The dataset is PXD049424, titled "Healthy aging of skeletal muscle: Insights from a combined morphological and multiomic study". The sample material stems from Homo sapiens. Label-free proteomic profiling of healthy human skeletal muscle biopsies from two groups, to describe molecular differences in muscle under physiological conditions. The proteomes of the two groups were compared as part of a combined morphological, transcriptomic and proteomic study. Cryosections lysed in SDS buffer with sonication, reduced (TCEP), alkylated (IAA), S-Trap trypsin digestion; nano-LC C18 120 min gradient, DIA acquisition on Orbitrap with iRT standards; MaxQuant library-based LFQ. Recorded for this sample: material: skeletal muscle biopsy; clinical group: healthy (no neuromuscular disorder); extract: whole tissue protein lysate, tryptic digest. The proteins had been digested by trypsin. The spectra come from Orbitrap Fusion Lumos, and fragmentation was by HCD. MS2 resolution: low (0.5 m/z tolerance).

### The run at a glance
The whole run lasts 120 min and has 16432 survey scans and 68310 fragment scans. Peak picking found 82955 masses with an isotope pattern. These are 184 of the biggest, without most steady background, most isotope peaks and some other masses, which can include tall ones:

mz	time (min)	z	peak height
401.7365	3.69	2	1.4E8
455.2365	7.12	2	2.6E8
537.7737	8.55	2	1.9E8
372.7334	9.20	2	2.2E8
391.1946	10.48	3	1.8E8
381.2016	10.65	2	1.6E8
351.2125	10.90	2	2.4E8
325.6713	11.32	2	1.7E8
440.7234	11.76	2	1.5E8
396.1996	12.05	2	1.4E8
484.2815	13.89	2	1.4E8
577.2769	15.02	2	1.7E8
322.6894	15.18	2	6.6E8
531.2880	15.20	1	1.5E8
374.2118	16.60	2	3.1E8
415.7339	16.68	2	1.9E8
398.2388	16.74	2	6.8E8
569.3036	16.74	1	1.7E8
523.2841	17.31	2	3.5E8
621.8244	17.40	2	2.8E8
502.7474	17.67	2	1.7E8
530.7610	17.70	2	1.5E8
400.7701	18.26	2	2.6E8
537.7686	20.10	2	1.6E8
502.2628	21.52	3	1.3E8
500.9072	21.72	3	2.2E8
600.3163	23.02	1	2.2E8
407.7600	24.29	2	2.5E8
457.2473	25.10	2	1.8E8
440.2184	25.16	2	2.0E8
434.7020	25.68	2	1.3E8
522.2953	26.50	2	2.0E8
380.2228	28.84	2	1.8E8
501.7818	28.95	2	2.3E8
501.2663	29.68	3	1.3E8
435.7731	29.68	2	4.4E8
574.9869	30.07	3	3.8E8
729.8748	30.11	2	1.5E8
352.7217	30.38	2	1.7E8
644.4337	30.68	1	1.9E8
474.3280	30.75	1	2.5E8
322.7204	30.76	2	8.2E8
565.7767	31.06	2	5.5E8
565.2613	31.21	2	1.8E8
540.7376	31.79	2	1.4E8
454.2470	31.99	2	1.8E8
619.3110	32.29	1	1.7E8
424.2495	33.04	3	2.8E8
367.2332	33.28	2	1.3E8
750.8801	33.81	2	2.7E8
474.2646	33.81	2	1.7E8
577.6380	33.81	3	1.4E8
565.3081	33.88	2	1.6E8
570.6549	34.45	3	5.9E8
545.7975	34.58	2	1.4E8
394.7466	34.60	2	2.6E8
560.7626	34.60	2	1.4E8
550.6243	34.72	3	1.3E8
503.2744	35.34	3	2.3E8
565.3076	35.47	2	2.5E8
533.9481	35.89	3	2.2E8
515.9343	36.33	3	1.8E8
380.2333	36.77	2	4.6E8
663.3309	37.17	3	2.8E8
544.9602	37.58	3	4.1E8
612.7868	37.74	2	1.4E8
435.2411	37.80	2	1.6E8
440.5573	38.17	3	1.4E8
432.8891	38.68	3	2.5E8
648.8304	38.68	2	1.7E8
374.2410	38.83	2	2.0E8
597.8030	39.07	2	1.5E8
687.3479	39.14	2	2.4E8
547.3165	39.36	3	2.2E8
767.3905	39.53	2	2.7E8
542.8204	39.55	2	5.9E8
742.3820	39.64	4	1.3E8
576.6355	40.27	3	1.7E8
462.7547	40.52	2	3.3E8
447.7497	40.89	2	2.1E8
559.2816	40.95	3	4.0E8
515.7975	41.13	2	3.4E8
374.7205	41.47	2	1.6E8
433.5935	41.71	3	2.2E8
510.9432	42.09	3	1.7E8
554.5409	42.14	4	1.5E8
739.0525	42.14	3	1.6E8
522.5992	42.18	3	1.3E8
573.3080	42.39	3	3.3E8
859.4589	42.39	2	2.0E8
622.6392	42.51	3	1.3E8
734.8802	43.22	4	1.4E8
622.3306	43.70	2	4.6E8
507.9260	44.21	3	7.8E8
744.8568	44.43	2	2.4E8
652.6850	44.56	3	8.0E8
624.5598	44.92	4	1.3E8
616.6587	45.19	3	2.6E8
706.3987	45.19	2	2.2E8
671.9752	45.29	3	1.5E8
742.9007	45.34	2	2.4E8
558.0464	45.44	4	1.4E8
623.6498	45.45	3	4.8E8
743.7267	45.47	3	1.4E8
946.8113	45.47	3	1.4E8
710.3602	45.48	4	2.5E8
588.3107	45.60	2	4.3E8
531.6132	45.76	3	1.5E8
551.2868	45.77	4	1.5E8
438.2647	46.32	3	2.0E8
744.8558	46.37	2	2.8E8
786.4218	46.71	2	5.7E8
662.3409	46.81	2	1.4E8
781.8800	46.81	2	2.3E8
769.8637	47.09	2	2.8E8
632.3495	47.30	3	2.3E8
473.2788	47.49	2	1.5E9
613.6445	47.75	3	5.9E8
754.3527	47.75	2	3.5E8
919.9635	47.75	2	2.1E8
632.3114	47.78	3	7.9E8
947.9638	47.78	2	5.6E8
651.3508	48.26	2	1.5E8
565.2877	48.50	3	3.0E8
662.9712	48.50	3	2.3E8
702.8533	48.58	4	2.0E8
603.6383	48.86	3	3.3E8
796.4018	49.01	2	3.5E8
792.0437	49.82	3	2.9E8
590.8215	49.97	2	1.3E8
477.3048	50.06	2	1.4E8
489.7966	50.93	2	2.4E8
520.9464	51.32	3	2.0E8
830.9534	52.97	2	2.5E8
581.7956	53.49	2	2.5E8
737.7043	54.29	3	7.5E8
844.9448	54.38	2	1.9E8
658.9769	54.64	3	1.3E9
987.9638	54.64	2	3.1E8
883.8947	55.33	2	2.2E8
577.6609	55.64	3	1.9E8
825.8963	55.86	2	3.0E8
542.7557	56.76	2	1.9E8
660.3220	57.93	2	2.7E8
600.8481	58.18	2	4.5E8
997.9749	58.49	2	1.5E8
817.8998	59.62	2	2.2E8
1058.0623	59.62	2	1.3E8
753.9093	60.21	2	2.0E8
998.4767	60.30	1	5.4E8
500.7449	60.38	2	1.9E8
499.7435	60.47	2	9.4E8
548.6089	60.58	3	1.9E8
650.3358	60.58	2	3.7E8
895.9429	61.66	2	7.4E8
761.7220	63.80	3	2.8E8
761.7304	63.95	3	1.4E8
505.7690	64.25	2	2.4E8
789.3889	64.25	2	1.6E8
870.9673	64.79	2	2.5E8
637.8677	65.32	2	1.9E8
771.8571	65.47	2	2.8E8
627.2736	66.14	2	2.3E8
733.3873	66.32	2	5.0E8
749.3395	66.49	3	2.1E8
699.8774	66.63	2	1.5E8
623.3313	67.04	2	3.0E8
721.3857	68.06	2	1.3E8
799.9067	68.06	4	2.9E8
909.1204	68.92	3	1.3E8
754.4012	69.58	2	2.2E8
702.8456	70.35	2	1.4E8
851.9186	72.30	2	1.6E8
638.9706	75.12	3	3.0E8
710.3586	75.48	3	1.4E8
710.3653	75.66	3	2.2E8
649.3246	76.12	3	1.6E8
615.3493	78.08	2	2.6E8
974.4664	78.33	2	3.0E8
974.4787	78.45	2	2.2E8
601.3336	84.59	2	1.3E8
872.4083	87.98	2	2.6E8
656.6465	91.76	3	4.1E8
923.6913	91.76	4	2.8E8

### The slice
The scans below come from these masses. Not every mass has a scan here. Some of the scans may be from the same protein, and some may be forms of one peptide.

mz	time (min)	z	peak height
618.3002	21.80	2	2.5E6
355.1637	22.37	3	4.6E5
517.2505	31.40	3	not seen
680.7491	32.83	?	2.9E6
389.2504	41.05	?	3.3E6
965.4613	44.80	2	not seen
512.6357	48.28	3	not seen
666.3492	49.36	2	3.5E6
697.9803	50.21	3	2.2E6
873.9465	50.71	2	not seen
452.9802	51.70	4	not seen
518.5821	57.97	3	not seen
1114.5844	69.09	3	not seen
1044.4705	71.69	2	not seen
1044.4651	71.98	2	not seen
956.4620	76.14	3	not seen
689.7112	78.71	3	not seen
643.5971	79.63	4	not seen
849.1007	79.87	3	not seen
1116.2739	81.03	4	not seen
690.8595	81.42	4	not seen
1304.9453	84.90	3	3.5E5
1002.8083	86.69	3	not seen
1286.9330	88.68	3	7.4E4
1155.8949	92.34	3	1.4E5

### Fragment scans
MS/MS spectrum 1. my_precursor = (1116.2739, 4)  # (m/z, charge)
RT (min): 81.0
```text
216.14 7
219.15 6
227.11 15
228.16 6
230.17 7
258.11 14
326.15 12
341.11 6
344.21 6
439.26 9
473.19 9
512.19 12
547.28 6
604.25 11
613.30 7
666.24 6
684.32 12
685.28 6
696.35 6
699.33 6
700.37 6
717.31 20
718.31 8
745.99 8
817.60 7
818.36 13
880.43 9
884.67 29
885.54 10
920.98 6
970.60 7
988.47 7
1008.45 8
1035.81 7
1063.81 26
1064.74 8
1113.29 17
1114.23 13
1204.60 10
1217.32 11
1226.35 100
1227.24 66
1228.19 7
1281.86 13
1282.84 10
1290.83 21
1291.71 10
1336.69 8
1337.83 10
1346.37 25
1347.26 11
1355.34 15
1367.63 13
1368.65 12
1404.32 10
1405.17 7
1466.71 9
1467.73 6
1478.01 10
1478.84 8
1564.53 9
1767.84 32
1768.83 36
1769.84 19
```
Best match: SQQEMLYQTQVTAFVQ(deam)EPKVGETAPGFVYSEYEKEYEK
Confidence: 55%
Runners-up: SQQEMLYQTQVTAFVQEPKVGETAPGFVYSEYEKEYEK as its M+1 isotope [20%]; SQQEMLYQTQ(deam)VTAFVQEPKVGETAPGFVYSEYEKEYEK [10%]
Source protein: Titin (TTN, Q8WZ42)
What each peak is, taking the likeliest candidate: 439.26: y3+; 696.35: y5+; 988.47: y7+; 1204.60: y9+; 1367.63: y10+; 684.32: y10++; 1466.71: y11+; 1767.84: y14+; 884.67: y14++; 1063.81: y18++; 1113.29: y19++; 817.60: y21+++; 1404.32: y24++; 1478.01: y25++; 216.14: b2+; 344.21: b3+; 473.19: b4+; 604.25: b5+; 717.31: b6+; 880.43: b7+; 1008.45: b8+; 1336.69: b11+; 258.11: y2-H2O+; 326.15: b3-H2O+; 699.33: b6-H2O+; 718.31: b6+ iso1; 1368.65: y10+ iso1; 1467.73: y11+ iso1; 1768.83: y14+ iso1

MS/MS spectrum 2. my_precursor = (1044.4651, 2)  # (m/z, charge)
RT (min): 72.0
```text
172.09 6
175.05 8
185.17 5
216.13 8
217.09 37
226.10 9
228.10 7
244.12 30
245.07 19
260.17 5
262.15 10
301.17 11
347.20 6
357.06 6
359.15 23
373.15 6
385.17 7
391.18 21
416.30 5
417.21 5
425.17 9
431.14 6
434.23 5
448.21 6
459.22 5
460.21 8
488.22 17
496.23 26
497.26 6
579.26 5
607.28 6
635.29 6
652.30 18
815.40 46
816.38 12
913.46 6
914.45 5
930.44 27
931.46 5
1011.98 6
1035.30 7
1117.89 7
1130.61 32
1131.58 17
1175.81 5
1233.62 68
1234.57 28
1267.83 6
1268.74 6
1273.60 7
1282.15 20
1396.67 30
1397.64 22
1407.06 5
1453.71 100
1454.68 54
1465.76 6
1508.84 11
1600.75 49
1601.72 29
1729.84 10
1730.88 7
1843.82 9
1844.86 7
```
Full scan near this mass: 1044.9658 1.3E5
Best match: MINEFGYCSLDYGVAYSR
Confidence: 90%
Source protein: Titin (TTN, Q8WZ42)
What each peak is: 175.05: y1+; 262.15: y2+; 425.17: y3+; 496.23: y4+; 652.30: y6+; 815.40: y7+; 930.44: y8+; 1130.61: y10+; 1233.62: y11+; 1396.67: y12+; 1453.71: y13+; 1600.75: y14+; 1729.84: y15+; 1843.82: y16+; 359.15: b3+; 488.22: b4+; 1273.60: b11+; 244.12: y2-H2O+; 228.10: b2-NH3+; 217.09: a2+; 460.21: a4+; 607.28: a5+; 497.26: y4+ iso1; 816.38: y7+ iso1; 931.46: y8+ iso1; 1131.58: y10+ iso1; 1234.57: y11+ iso1; 1397.64: y12+ iso1; 1454.68: y13+ iso1; 1601.72: y14+ iso1; 1730.88: y15+ iso1; 1844.86: y16+ iso1

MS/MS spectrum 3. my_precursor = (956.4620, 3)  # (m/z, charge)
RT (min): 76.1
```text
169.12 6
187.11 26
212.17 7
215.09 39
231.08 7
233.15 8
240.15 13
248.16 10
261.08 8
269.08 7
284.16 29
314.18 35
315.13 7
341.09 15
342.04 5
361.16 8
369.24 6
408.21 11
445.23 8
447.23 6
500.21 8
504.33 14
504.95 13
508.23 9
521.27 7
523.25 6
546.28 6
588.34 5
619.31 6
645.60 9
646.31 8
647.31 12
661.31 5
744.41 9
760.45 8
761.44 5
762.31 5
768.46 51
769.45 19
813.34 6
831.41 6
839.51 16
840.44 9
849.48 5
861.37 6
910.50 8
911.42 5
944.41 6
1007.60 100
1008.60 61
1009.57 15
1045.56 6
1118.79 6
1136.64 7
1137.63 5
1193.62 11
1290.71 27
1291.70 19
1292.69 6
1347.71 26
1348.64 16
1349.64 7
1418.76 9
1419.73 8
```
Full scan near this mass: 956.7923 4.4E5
Best match: DVVMTDTSLTEEQAGPGEPAAPYFITK
Confidence: 99%
Source protein: Titin (TTN, Q8WZ42)
What each peak is: 248.16: y2+; 361.16: y3+; 508.23: y4+; 768.46: y6+; 839.51: y7+; 910.50: y8+; 1007.60: y9+; 504.33: y9++; 1136.64: y10+; 1193.62: y11+; 1290.71: y12+; 646.31: y12++; 1347.71: y13+; 1418.76: y14+; 215.09: b2+; 314.18: b3+; 445.23: b4+; 546.28: b5+; 661.31: b6+; 849.48: b8+; 231.08: y2-NH3+; 744.41: b7-H2O+; 831.41: b8-H2O+; 187.11: a2+; 769.45: y6+ iso1; 840.44: y7+ iso1; 911.42: y8+ iso1; 1008.60: y9+ iso1; 1137.63: y10+ iso1; 1291.70: y12+ iso1; 1348.64: y13+ iso1; 1419.73: y14+ iso1

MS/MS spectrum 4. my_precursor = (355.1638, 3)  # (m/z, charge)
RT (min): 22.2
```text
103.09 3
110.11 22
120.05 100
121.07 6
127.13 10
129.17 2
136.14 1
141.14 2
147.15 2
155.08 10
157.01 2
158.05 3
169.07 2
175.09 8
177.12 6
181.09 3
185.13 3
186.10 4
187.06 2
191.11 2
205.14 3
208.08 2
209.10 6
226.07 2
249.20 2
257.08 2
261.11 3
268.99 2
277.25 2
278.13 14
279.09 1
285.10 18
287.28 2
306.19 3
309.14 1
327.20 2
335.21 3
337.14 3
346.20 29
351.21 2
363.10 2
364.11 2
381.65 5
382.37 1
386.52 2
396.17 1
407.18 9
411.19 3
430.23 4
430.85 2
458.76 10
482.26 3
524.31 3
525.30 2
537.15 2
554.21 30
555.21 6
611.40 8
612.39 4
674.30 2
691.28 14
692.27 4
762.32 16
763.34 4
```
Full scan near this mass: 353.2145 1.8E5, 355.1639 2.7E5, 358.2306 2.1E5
Best match: FGPAHFECR
Confidence: 90%
Source protein: Titin (TTN, Q8WZ42)
What each peak is: 175.09: y1+; 278.13: y2+; 407.18: y3+; 554.21: y4+; 691.28: y5+; 346.20: y5++; 762.32: y6+; 381.65: y6++; 430.23: y7++; 458.76: y8++; 205.14: b2+; 158.05: y1-NH3+; 261.11: y2-NH3+; 285.10: b3-NH3+; 177.12: a2+; 110.11: imm(H); 120.05: imm(F); 555.21: y4+ iso1; 692.27: y5+ iso1; 763.34: y6+ iso1

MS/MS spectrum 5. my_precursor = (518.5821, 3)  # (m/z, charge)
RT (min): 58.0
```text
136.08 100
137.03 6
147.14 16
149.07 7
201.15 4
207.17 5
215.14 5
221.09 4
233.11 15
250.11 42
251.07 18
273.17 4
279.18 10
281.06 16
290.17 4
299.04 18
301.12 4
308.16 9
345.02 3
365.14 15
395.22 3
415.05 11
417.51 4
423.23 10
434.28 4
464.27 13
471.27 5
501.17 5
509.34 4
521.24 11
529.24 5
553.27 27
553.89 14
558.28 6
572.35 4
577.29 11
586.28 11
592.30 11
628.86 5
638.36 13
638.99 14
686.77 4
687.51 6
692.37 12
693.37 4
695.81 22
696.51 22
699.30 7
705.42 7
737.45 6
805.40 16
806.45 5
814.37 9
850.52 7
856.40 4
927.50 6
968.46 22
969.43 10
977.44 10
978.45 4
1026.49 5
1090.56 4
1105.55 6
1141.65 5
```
Best match: YDGIHYLDIVDCK
Confidence: 90%
Source protein: Titin (TTN, Q8WZ42)
What each peak is: 147.14: y1+; 250.11: y2+; 365.14: y3+; 464.27: y4+; 577.29: y5+; 692.37: y6+; 805.40: y7+; 968.46: y8+; 1105.55: y9+; 553.27: y9++; 638.36: y11++; 279.18: b2+; 586.28: b5+; 977.44: b8+; 1090.56: b9+; 308.16: a3+; 558.28: a5+; 233.11: y2-NH3+ or y4++; 136.08: imm(Y); 693.37: y6+ iso1; 806.45: y7+ iso1; 969.43: y8+ iso1; 978.45: b8+ iso1

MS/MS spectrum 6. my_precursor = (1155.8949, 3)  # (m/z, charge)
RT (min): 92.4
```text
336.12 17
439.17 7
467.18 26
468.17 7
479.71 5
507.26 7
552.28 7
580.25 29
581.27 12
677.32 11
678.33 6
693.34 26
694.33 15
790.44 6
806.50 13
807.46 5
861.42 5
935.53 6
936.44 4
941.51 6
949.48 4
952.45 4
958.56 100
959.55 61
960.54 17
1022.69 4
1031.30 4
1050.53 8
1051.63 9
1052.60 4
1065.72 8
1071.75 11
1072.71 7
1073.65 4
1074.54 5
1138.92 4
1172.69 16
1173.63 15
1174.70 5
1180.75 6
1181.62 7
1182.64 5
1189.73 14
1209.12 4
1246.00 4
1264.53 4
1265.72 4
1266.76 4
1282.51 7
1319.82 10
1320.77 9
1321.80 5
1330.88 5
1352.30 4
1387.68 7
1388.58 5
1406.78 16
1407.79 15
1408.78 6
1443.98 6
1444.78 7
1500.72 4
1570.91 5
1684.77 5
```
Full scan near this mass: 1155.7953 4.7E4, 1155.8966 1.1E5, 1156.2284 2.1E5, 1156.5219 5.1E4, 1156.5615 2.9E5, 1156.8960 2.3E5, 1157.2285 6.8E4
Best match: (pyro)-QSHMLLIEDMTKEDAGNYSFTIPALGLSTSGR
Confidence: 99%
Source protein: Titin (TTN, Q8WZ42)
What each peak is: 507.26: y5+; 677.32: y7+; 790.44: y8+; 861.42: y9+; 958.56: y10+; 1071.75: y11+; 1172.69: y12+; 1319.82: y13+; 1406.78: y14+; 1330.88: y25++; 1443.98: y27++; 336.12: b3+; 467.18: b4+; 580.25: b5+; 693.34: b6+; 806.50: b7+; 935.53: b8+; 1050.53: b9+; 1181.62: b10+; 1282.51: b11+; 941.51: y10-NH3+; 1264.53: b11-H2O+; 439.17: a4+; 552.28: a5+; 468.17: b4+ iso1; 581.27: b5+ iso1; 678.33: y7+ iso1; 694.33: b6+ iso1; 807.46: b7+ iso1; 936.44: b8+ iso1; 959.55: y10+ iso1; 1072.71: y11+ iso1; 1182.64: b10+ iso1; 1320.77: y13+ iso1; 1407.79: y14+ iso1

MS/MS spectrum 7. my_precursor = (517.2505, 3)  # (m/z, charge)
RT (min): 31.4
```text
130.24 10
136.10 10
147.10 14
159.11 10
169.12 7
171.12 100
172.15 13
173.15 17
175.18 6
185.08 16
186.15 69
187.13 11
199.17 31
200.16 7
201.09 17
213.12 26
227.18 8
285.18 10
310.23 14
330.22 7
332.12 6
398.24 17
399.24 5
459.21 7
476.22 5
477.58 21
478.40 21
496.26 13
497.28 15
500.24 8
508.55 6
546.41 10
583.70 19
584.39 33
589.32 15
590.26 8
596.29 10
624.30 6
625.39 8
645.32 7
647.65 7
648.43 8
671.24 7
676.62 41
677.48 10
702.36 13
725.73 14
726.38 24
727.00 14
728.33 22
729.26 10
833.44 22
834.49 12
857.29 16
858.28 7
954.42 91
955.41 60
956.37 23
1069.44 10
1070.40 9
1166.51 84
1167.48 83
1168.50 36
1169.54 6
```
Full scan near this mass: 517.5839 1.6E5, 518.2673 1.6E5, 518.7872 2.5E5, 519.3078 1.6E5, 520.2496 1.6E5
Best match: VVGKPDPECEWYK
Confidence: 90%
Source protein: Titin (TTN, Q8WZ42)
What each peak is: 147.10: y1+; 310.23: y2+; 496.26: y3+; 625.39: y4+; 728.33: y5+; 857.29: y6+; 954.42: y7+; 477.58: y7++; 1069.44: y8+; 1166.51: y9+; 583.70: y9++; 676.62: y11++; 725.73: y12++; 199.17: b2+; 596.29: b6+; 702.36: b12++; 171.12: a2+; 136.10: imm(Y); 159.11: imm(W); 729.26: y5+ iso1; 858.28: y6+ iso1; 955.41: y7+ iso1

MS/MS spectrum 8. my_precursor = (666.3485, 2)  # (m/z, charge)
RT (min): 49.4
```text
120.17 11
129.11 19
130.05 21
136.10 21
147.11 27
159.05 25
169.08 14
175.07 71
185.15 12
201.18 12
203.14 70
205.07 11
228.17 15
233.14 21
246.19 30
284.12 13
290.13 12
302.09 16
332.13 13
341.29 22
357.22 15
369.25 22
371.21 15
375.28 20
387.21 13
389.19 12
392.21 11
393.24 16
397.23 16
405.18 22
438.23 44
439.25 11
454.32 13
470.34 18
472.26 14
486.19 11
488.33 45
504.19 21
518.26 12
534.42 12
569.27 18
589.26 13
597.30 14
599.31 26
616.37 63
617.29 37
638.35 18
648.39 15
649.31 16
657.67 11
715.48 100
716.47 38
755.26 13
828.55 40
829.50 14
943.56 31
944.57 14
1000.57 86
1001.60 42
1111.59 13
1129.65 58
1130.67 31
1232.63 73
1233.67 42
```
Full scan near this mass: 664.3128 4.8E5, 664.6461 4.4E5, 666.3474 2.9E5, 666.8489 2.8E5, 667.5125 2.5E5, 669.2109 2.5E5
Best match: VCEGDIVQLEVK
Confidence: 90%
Source protein: Titin (TTN, Q8WZ42)
What each peak is: 147.11: y1+; 246.19: y2+; 375.28: y3+; 488.33: y4+; 616.37: y5+; 715.48: y6+; 828.55: y7+; 943.56: y8+; 472.26: y8++; 1000.57: y9+; 1129.65: y10+; 1232.63: y11+; 203.14: b2+; 332.13: b3+; 389.19: b4+; 504.19: b5+; 129.11: y1-H2O+; 228.17: y2-H2O+; 357.22: y3-H2O+; 470.34: y4-H2O+; 1111.59: y10-H2O+; 185.15: b2-H2O+; 371.21: b4-H2O+; 486.19: b5-H2O+; 175.07: a2+; 589.26: a6+; 599.31: b6-H2O+ or y5-NH3+; 716.47: y6+ iso1; 829.50: y7+ iso1; 944.57: y8+ iso1; 1001.60: y9+ iso1; 1130.67: y10+ iso1; 1233.67: y11+ iso1

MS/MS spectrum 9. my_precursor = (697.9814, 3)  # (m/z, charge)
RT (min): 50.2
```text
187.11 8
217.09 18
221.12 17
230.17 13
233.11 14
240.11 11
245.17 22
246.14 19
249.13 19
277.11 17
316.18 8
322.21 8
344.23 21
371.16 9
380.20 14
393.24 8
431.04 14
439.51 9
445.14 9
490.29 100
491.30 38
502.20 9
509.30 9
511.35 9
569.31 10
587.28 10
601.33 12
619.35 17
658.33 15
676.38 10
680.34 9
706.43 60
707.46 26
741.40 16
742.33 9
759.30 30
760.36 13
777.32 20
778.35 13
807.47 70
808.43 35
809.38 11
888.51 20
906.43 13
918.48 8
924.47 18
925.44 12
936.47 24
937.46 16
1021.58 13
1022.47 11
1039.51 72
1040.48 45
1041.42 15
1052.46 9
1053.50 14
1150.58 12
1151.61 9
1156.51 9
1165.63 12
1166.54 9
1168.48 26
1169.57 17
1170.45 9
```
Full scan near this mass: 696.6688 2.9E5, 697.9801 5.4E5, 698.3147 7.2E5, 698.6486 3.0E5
Best match: EKDTMATFECETSEPFVK
Confidence: 90%
Source protein: Titin (TTN, Q8WZ42)
What each peak is: 393.24: y3+; 490.29: y4+; 619.35: y5+; 706.43: y6+; 807.47: y7+; 936.47: y8+; 1039.51: y9+; 1168.48: y10+; 187.11: b3++; 676.38: b6+; 777.32: b7+; 1053.50: b9+; 1156.51: b10+; 601.33: y5-H2O+; 240.11: b2-H2O+; 587.28: b5-H2O+; 759.30: b7-H2O+; 906.43: b8-H2O+; 230.17: a2+; 658.33: y11++ or b6-H2O+; 491.30: y4+ iso1; 707.46: y6+ iso1; 808.43: y7+ iso1; 937.46: y8+ iso1; 1040.48: y9+ iso1; 1169.57: y10+ iso1

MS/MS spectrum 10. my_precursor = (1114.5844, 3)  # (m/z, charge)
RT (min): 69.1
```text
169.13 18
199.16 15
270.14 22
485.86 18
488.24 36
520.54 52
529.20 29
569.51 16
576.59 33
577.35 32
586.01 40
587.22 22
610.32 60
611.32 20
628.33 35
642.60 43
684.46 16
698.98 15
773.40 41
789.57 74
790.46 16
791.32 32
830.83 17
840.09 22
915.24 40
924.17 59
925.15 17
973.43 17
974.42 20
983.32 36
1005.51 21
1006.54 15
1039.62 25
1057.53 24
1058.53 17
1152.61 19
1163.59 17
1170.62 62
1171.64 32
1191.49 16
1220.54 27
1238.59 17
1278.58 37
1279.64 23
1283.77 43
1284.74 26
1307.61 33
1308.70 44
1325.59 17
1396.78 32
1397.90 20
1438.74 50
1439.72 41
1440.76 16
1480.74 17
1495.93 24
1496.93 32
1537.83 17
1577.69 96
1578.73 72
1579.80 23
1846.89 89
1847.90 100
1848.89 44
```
Best match: VVIKEDGTQSLIIVPATPSDSGEW(diox)TVVAQNR
Confidence: 85%
Source protein: Titin (TTN, Q8WZ42)
What each peak is: 488.24: y4+; 1005.51: y8+; 1191.49: y10+; 1278.58: y11+; 1480.74: y13+; 1577.69: y14+; 789.57: y14++; 840.09: y15++; 1846.89: y17+; 924.17: y17++; 973.43: y18++; 199.16: b2+; 684.46: b6+; 485.86: b9++; 1057.53: b10+; 529.20: b10++; 1170.62: b11+; 586.01: b11++; 1283.77: b12+; 642.60: b12++; 1396.78: b13+; 698.98: b13++; 1495.93: b14+; 830.83: y15-H2O++; 1039.62: b10-H2O+; 1152.61: b11-H2O+; 1006.54: y8+ iso1; 1058.53: b10+ iso1; 1171.64: b11+ iso1; 1279.64: y11+ iso1; 1284.74: b12+ iso1; 1397.90: b13+ iso1; 1578.73: y14+ iso1; 1847.90: y17+ iso1

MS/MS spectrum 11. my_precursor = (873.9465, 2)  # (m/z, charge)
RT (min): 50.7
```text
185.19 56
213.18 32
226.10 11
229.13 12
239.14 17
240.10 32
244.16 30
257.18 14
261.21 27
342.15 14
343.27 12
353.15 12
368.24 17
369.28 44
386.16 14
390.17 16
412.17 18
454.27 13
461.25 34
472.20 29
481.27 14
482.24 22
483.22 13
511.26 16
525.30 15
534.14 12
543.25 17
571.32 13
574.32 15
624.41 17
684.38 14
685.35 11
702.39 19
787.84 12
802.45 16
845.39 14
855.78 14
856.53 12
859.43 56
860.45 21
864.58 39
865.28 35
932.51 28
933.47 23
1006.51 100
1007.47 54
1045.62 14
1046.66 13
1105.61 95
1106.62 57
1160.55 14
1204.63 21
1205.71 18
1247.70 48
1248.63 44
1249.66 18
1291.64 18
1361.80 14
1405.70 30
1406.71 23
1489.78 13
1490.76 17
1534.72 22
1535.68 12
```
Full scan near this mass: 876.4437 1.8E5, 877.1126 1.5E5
Best match: LVEGGSVVFGCQVGGNPK
Confidence: 90%
Source protein: Titin (TTN, Q8WZ42)
What each peak is: 244.16: y2+; 472.20: y5+; 571.32: y6+; 802.45: y8+; 859.43: y9+; 1006.51: y10+; 1105.61: y11+; 1204.63: y12+; 1291.64: y13+; 1405.70: y15+; 1534.72: y16+; 213.18: b2+; 342.15: b3+; 543.25: b6+; 226.10: y2-H2O+; 454.27: y5-H2O+; 525.30: b6-H2O+; 624.41: b7-H2O+; 185.19: a2+; 864.58: p-H2O++; 860.45: y9+ iso1; 1007.47: y10+ iso1; 1106.62: y11+ iso1; 1205.71: y12+ iso1; 1406.71: y15+ iso1; 1535.68: y16+ iso1

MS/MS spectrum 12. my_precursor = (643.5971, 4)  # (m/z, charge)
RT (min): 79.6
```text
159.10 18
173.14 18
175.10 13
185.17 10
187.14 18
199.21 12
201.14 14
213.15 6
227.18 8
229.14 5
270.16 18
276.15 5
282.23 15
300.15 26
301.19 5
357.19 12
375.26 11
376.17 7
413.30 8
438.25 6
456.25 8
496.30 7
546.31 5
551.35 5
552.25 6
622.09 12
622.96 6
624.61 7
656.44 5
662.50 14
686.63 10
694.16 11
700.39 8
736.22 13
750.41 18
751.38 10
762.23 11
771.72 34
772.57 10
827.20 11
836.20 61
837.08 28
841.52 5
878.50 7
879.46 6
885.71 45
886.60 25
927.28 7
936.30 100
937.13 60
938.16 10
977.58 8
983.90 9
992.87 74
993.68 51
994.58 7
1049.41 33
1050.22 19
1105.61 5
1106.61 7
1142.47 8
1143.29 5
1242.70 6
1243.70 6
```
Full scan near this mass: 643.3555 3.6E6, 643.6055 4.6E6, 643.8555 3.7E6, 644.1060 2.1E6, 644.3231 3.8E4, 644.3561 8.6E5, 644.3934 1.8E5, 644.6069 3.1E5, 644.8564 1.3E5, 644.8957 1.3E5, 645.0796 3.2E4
Best match: SSISVILTVEAVEHQ(deam)VKPMFVEK
Confidence: 85%
Source protein: Titin (TTN, Q8WZ42)
What each peak is: 276.15: y2+; 750.41: y6+; 878.50: y7+; 977.58: y8+; 1106.61: y9+; 1243.70: y10+; 736.22: y12++; 771.72: y13++; 836.20: y14++; 885.71: y15++; 936.30: y16++; 992.87: y17++; 662.50: y17+++; 1049.41: y18++; 762.23: y20+++; 1242.70: y22++; 175.10: b2+; 700.39: b7+; 270.16: b3-H2O+; 456.25: b5-H2O+; 357.19: b4-H2O+ or y3-H2O+; 375.26: y3+ or b4+; 751.38: y6+ iso1

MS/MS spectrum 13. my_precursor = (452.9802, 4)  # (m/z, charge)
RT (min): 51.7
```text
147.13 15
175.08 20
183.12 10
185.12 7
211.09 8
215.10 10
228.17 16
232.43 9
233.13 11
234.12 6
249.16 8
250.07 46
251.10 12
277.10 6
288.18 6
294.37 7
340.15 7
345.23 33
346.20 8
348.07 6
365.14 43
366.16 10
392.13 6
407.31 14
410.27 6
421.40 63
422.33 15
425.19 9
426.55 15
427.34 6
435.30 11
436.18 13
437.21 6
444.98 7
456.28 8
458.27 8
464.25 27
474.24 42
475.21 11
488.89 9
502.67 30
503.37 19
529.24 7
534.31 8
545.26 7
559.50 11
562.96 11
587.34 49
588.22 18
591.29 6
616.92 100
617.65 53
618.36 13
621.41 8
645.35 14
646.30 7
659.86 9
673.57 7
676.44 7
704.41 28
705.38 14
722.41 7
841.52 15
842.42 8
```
Compared with scan 5, this peptide measures about 255.17 Da heavier. Recurring here: that scan's y1+, y2+, y3+ and y4+. Shifted by that mass: scan 5's b2+ to 534.31 (b4+ here), b5+ to 841.52 (b7+ here).
Best match: VRYDGIHYLDIVDCK
Confidence: 90%
Source protein: Titin (TTN, Q8WZ42)
What each peak is: 147.13: y1+; 250.07: y2+; 365.14: y3+; 183.12: y3++; 464.25: y4+; 534.31: b4+; 591.29: b5+; 704.41: b6+; 841.52: b7+; 421.40: b7++; 502.67: b8++; 559.50: b9++; 616.92: b10++; 673.57: b11++; 228.17: a2+; 676.44: a6+; 366.16: y3+ iso1; 705.38: b6+ iso1; 842.42: b7+ iso1

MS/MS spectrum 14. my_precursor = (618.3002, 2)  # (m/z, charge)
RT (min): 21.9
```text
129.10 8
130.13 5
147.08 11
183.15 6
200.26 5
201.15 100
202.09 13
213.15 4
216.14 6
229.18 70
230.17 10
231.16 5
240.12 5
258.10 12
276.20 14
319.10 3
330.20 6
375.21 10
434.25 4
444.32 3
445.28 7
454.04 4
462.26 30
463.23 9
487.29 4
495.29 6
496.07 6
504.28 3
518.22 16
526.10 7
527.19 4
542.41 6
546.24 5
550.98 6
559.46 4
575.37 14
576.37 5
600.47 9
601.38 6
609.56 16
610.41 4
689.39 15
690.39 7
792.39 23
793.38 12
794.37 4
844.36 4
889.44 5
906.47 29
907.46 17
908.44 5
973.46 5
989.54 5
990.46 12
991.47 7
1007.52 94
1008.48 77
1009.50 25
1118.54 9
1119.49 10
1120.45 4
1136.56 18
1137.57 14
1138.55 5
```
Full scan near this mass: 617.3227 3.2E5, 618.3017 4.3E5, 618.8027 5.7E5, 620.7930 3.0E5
Best match: VETNCNLSVEK
Confidence: 90%
Source protein: Titin (TTN, Q8WZ42)
What each peak is: 147.08: y1+; 276.20: y2+; 375.21: y3+; 462.26: y4+; 575.37: y5+; 689.39: y6+; 792.39: y7+; 906.47: y8+; 1007.52: y9+; 504.28: y9++; 1136.56: y10+; 229.18: b2+; 330.20: b3+; 129.10: y1-H2O+; 258.10: y2-H2O+; 445.28: y4-NH3+; 889.44: y8-NH3+; 989.54: y9-H2O+; 990.46: y9-NH3+; 1118.54: y10-H2O+; 1119.49: y10-NH3+; 844.36: b8-NH3+; 201.15: a2+; 609.56: p-H2O++; 463.23: y4+ iso1; 576.37: y5+ iso1; 690.39: y6+ iso1; 793.38: y7+ iso1; 907.46: y8+ iso1; 991.47: y9-NH3+ iso1; 1120.45: y10-NH3+ iso1; 1137.57: y10+ iso1

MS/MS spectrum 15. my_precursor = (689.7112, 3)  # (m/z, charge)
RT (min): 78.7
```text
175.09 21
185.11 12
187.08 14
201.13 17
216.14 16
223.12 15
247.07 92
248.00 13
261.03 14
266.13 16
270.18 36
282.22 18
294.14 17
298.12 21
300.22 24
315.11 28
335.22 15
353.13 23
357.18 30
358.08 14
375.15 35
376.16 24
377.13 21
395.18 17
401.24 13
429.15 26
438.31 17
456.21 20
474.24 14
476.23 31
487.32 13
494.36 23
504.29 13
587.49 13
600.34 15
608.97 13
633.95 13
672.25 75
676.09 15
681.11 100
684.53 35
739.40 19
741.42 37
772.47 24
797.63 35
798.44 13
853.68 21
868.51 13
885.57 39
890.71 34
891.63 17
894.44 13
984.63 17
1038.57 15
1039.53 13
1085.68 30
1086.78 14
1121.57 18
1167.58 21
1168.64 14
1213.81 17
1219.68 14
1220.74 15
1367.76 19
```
Compared with scan 12, this peptide measures about 504.25 Da lighter. Shared peaks include that scan's b2+. Shifted by that mass, divided by the ion's charge: that scan's y10+ to 739.40 (y6+ here), y15++ to 633.95 (y11++ here), y16++ to 684.53 (y12++ here), y17+++ to 494.36 (y13+++ here).
Best match: SSISVILTVEAVEHQVKPM
Confidence: 99%
Source protein: Titin (TTN, Q8WZ42)
What each peak is: 247.07: y2+; 739.40: y6+; 868.51: y7+; 1038.57: y9+; 1167.58: y10+; 633.95: y11++; 1367.76: y12+; 684.53: y12++; 494.36: y13+++; 890.71: y16++; 175.09: b2+; 600.34: b12++; 270.18: b3-H2O+; 357.18: b4-H2O+ or y3-H2O+; 375.15: y3+ or b4+; 456.21: b5-H2O+ or y4-H2O+; 474.24: y4+ or b5+; 797.63: y14++ or b15++; 1168.64: y10+ iso1

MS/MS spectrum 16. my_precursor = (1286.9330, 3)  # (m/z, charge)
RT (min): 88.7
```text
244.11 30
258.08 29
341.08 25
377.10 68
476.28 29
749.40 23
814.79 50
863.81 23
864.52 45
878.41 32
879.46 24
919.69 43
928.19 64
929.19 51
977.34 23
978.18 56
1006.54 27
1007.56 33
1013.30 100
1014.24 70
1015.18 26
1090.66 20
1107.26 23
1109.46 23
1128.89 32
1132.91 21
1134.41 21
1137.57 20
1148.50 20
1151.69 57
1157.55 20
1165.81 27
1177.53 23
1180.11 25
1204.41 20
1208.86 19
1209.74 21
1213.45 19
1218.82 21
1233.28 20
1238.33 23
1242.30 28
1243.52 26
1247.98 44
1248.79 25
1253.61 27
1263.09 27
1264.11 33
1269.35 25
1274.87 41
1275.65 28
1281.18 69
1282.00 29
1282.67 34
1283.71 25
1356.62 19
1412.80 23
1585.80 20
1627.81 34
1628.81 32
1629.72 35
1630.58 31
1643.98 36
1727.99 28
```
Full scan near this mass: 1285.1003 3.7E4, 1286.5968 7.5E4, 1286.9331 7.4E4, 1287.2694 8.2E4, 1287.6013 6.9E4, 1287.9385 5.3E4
Best match: FTCSAVNEAGTVSTSCYLAVQVSEEFEKETTAVTEK
Confidence: 90%
Source protein: Titin (TTN, Q8WZ42)
What each peak is: 377.10: y3+; 476.28: y4+; 749.40: y7+; 878.41: y8+; 1006.54: y9+; 1282.67: y11+; 1627.81: y14+; 928.19: y16++; 1013.30: y18++; 1204.41: y34+++; 258.08: y2-H2O+; 1281.18: p-H2O+++; 1283.71: y11+ iso1; 1628.81: y14+ iso1

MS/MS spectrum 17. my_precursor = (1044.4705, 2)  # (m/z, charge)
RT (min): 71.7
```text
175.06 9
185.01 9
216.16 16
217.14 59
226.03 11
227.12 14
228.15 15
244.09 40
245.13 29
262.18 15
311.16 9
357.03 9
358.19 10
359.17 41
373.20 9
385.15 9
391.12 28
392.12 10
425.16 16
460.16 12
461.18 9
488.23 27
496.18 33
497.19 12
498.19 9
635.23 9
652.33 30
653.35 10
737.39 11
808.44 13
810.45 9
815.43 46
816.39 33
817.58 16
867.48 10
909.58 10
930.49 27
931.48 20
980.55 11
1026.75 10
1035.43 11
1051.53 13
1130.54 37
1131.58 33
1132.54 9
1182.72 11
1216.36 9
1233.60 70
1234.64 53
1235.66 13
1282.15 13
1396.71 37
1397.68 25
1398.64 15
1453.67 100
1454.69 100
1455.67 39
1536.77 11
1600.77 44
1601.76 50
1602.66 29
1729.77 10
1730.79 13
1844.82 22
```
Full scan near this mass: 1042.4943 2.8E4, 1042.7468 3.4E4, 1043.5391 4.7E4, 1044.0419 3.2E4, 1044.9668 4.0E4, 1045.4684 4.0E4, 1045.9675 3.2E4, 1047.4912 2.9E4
The same precursor as scan 2 and at about the same time. The peaks in common include that scan's y7+, y8+, y10+, y11+, y12+, y13+, y14+ and y15+.
Best match: MINEFGYCSLDYGVAYSR
Confidence: 90%
Source protein: Titin (TTN, Q8WZ42)
What each peak is: 175.06: y1+; 262.18: y2+; 425.16: y3+; 496.18: y4+; 652.33: y6+; 815.43: y7+; 930.49: y8+; 1130.54: y10+; 1233.60: y11+; 1396.71: y12+; 1453.67: y13+; 1600.77: y14+; 1729.77: y15+; 359.17: b3+; 488.23: b4+; 635.23: b5+; 227.12: b2-H2O+; 228.15: b2-NH3+; 217.14: a2+; 460.16: a4+; 1035.43: p-H2O++; 497.19: y4+ iso1; 653.35: y6+ iso1; 931.48: y8+ iso1; 1131.58: y10+ iso1; 1234.64: y11+ iso1; 1397.68: y12+ iso1; 1454.69: y13+ iso1; 1601.76: y14+ iso1; 1730.79: y15+ iso1

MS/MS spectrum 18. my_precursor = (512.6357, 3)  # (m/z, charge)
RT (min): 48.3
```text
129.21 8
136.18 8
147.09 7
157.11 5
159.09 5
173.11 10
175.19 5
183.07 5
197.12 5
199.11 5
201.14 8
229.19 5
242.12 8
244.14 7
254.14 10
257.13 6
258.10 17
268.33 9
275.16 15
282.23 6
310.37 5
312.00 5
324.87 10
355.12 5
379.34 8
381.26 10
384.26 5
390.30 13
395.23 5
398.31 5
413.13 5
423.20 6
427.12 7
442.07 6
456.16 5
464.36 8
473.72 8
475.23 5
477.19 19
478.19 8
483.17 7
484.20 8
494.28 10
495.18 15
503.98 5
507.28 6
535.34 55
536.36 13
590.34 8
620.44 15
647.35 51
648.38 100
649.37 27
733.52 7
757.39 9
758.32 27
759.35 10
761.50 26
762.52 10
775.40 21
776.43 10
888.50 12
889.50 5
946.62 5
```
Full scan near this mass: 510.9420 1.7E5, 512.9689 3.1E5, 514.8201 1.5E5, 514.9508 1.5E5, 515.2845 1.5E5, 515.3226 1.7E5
Best match: PRPIAILQGLSDQK
Confidence: 99%
Source protein: Titin (TTN, Q8WZ42)
What each peak is: 147.09: y1+; 275.16: y2+; 390.30: y3+; 477.19: y4+; 590.34: y5+; 647.35: y6+; 775.40: y7+; 888.50: y8+; 254.14: b2+; 464.36: b4+; 535.34: b5+; 268.33: b5++; 648.38: b6+; 324.87: b6++; 761.50: b7+; 381.26: b7++; 946.62: b9+; 473.72: b9++; 257.13: y2-H2O+; 258.10: y2-NH3+; 757.39: y7-H2O+; 758.32: y7-NH3+; 379.34: y7-H2O++; 620.44: a6+; 478.19: y4+ iso1; 536.36: b5+ iso1; 649.37: b6+ iso1; 759.35: y7-NH3+ iso1; 762.52: b7+ iso1; 776.43: y7+ iso1

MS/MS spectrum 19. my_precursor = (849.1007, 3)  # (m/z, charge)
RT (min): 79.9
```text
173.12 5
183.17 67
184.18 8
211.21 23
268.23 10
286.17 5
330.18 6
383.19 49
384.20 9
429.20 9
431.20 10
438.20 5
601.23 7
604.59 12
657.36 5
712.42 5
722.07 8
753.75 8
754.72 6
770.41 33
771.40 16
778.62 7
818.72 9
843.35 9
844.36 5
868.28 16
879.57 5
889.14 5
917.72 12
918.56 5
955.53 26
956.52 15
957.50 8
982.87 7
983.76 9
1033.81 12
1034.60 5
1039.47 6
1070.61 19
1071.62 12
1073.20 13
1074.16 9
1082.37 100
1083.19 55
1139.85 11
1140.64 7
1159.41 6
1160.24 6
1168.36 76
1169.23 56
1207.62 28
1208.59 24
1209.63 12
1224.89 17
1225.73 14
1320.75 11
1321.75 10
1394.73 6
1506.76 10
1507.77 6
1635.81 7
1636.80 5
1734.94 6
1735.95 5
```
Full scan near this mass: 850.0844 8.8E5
Best match: PIGDPTMVVEWLHDGKPLEAANR
Confidence: 99%
Source protein: Titin (TTN, Q8WZ42)
What each peak is: 431.20: y4+; 770.41: y7+; 955.53: y9+; 1070.61: y10+; 1207.62: y11+; 1320.75: y12+; 1506.76: y13+; 1635.81: y14+; 818.72: y14++; 1734.94: y15+; 868.28: y15++; 917.72: y16++; 1033.81: y18++; 1082.37: y19++; 722.07: y19+++; 1139.85: y20++; 1168.36: y21++; 1224.89: y22++; 211.21: b2+; 268.23: b3+; 383.19: b4+; 712.42: b7+; 1039.47: b10+; 1073.20: y19-H2O++; 879.57: b16-H2O++; 183.17: a2+; 604.59: y11++ or b11-H2O++; 843.35: p-H2O+++; 384.20: b4+ iso1; 771.40: y7+ iso1; 956.52: y9+ iso1; 1071.62: y10+ iso1; 1208.59: y11+ iso1; 1321.75: y12+ iso1; 1507.77: y13+ iso1; 1636.80: y14+ iso1; 1735.95: y15+ iso1

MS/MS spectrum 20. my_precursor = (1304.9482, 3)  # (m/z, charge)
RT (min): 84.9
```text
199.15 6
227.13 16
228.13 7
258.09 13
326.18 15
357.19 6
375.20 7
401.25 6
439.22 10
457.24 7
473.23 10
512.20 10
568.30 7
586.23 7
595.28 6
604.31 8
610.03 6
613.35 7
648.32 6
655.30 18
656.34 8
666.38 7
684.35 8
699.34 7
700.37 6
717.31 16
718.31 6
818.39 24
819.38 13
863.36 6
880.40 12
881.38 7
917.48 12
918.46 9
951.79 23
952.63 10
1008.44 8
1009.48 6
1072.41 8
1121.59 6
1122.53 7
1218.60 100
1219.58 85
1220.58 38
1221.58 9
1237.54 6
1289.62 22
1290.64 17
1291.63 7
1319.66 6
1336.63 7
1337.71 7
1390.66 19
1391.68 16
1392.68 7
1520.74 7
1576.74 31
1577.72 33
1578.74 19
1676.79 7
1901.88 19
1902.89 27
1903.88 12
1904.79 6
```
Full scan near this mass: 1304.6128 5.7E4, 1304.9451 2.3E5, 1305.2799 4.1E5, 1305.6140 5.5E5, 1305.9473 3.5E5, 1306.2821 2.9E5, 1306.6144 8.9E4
Best match: SQQEMLYQTQVTAFVQEPKVGETAPGFVYSEYEK as its M+1 isotope
Confidence: 50%
Runners-up: SQQEMLYQTQVTAFVQ(deam)EPKVGETAPGFVYSEYEK [30%]; SQQEMLYQ(deam)TQVTAFVQEPKVGETAPGFVYSEYEK [5%]; SQQEMLYQTQ(deam)VTAFVQEPKVGETAPGFVYSEYEK [5%]
Source protein: Titin (TTN, Q8WZ42)
What each peak is, taking the likeliest candidate: 439.22: y3+; 568.30: y4+; 655.30: y5+; 818.39: y6+; 917.48: y7+; 1121.59: y9+; 1218.60: y10+; 610.03: y10++; 1289.62: y11+; 1390.66: y12+; 1576.74: y14+; 473.23: b4+; 604.31: b5+; 717.31: b6+; 880.40: b7+; 1008.44: b8+; 1237.54: b10+; 1336.63: b11+; 258.09: y2-H2O+; 199.15: b2-NH3+; 326.18: b3-H2O+; 586.23: b5-H2O+; 699.34: b6-H2O+; 863.36: b7-NH3+; 1319.66: b11-NH3+; 656.34: y5+ iso1; 718.31: b6+ iso1; 819.38: y6+ iso1; 881.38: b7+ iso1; 1009.48: b8+ iso1; 1219.58: y10+ iso1; 1290.64: y11+ iso1; 1337.71: b11+ iso1; 1391.68: y12+ iso1; 1577.72: y14+ iso1

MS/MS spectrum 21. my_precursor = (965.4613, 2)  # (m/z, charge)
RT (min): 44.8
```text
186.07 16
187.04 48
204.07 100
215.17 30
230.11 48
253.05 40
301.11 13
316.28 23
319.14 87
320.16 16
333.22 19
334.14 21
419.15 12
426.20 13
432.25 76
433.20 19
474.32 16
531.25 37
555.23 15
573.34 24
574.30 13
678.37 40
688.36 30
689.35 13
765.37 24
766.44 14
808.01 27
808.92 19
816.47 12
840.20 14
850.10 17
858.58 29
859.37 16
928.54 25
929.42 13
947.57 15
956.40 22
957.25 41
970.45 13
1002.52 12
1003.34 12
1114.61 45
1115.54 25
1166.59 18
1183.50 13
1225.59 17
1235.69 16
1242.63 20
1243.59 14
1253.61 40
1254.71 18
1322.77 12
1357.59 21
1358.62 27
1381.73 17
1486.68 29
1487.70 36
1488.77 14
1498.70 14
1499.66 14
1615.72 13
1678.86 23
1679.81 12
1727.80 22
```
Best match: DVTKEDQGEYSFVIDGK
Confidence: 99%
Source protein: Titin (TTN, Q8WZ42)
What each peak is: 204.07: y2+; 319.14: y3+; 432.25: y4+; 531.25: y5+; 678.37: y6+; 765.37: y7+; 928.54: y8+; 1114.61: y10+; 1242.63: y11+; 1357.59: y12+; 1486.68: y13+; 808.01: y14++; 858.58: y15++; 215.17: b2+; 316.28: b3+; 573.34: b5+; 688.36: b6+; 816.47: b7+; 1002.52: b9+; 1498.70: b13+; 186.07: y2-H2O+; 301.11: y3-H2O+; 1225.59: y11-NH3+; 426.20: b4-H2O+; 555.23: b5-H2O+; 1381.73: b12-H2O+; 187.04: a2+; 956.40: p-H2O++; 433.20: y4+ iso1; 689.35: b6+ iso1; 766.44: y7+ iso1; 929.42: y8+ iso1; 1115.54: y10+ iso1; 1243.59: y11+ iso1; 1499.66: b13+ iso1

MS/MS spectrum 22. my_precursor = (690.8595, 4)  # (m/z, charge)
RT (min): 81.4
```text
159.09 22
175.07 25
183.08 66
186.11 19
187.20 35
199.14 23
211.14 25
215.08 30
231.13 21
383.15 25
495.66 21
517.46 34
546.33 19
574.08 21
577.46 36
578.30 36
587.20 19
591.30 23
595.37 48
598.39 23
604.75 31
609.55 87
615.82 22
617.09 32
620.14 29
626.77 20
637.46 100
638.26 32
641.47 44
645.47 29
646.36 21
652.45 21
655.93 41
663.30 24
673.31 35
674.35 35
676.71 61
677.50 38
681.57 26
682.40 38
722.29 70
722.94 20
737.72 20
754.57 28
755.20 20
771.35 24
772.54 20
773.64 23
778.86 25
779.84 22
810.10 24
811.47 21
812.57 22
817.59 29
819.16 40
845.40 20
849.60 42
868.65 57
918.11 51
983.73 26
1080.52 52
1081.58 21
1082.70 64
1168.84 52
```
Relative to scan 19, this peptide measures about 215.13 Da heavier. The peaks in common include that scan's y14++, y15++, y16++, y19++, y19+++ and y21++.
Best match: LTPIGDPTMVVEWLHDGKPLEAAN(deam)R
Confidence: 90%
Source protein: Titin (TTN, Q8WZ42)
What each peak is: 175.07: y1+; 674.35: y6+; 771.35: y7+; 754.57: y13++; 819.16: y14++; 546.33: y14+++; 868.65: y15++; 918.11: y16++; 983.73: y17++; 1082.70: y19++; 722.29: y19+++; 1168.84: y21++; 849.60: y23+++; 215.08: b2+; 845.40: b15++; 652.45: y12-H2O++; 810.10: y14-H2O++; 187.20: a2+; 159.09: imm(W)

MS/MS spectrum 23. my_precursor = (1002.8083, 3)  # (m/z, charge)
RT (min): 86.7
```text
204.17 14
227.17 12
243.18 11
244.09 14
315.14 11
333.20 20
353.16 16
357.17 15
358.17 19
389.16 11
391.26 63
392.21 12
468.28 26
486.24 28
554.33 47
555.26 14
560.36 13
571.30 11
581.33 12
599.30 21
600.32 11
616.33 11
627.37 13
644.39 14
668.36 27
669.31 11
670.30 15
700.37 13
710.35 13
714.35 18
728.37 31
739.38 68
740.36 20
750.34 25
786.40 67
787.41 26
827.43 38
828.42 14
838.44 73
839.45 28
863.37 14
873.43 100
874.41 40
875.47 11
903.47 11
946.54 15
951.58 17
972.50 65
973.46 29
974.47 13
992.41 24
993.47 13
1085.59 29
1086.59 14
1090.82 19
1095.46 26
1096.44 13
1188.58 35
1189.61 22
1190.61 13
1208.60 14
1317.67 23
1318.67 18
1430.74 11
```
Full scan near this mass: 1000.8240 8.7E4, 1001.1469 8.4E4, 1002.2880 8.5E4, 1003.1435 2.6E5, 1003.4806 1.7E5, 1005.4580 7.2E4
Best match: ELQDIEVPESYSGELECIVSPENIEGK
Confidence: 90%
Source protein: Titin (TTN, Q8WZ42)
What each peak is: 204.17: y2+; 333.20: y3+; 560.36: y5+; 786.40: y7+; 873.43: y8+; 972.50: y9+; 1085.59: y10+; 1188.58: y11+; 1317.67: y12+; 1090.82: y20++; 243.18: b2+; 486.24: b4+; 599.30: b5+; 728.37: b6+; 827.43: b7+; 315.14: y3-H2O+; 353.16: b3-H2O+; 468.28: b4-H2O+; 581.33: b5-H2O+; 710.35: b6-H2O+; 700.37: a6+; 1430.74: y13+ or b26++; 787.41: y7+ iso1; 828.42: b7+ iso1; 874.41: y8+ iso1; 973.46: y9+ iso1; 1086.59: y10+ iso1; 1189.61: y11+ iso1

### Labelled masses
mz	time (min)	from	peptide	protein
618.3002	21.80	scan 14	VETNCNLSVEK	TTN
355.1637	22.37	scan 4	FGPAHFECR	TTN
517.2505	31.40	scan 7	VVGKPDPECEWYK	TTN
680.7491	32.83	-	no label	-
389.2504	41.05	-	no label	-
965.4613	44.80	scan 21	DVTKEDQGEYSFVIDGK	TTN
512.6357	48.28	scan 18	PRPIAILQGLSDQK	TTN
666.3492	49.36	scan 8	VCEGDIVQLEVK	TTN
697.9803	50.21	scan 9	EKDTMATFECETSEPFVK	TTN
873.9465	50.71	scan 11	LVEGGSVVFGCQVGGNPK	TTN
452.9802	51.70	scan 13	VRYDGIHYLDIVDCK	TTN
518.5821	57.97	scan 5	YDGIHYLDIVDCK	TTN
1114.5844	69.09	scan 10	VVIKEDGTQSLIIVPATPSDSGEW(diox)TVVAQNR	TTN
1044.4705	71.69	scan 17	MINEFGYCSLDYGVAYSR	TTN
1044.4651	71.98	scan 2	MINEFGYCSLDYGVAYSR	TTN
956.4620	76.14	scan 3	DVVMTDTSLTEEQAGPGEPAAPYFITK	TTN
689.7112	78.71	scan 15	SSISVILTVEAVEHQVKPM	TTN
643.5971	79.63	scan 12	SSISVILTVEAVEHQ(deam)VKPMFVEK	TTN
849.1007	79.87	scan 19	PIGDPTMVVEWLHDGKPLEAANR	TTN
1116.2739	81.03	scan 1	SQQEMLYQTQVTAFVQ(deam)EPKVGETAPGFVYSEYEKEYEK (uncertain)	TTN
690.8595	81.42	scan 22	LTPIGDPTMVVEWLHDGKPLEAAN(deam)R	TTN
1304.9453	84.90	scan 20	SQQEMLYQTQVTAFVQEPKVGETAPGFVYSEYEK as its M+1 isotope (uncertain)	TTN
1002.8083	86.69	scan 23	ELQDIEVPESYSGELECIVSPENIEGK	TTN
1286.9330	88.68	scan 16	FTCSAVNEAGTVSTSCYLAVQVSEEFEKETTAVTEK	TTN
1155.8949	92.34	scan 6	(pyro)-QSHMLLIEDMTKEDAGNYSFTIPALGLSTSGR	TTN

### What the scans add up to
- Scans 1, 2, 3, 4, 5, 6, 7, 8, 9, 10, 11, 12, 13, 14, 15, 16, 17, 18, 19, 20, 21, 22 and 23: 22 peptides of Titin (TTN, Q8WZ42). These scans cover residues 1013-1048, 1061-1087, 1093-1110, 1183-1220, 1505-1535, 1539-1561, 1717-1750, 1753-1770, 1889-1903, 2101-2113, 2187-2204, 2272-2298, 2327-2343, 2353-2378, 2408-2439 and 2522-2532 of its 34350 residues.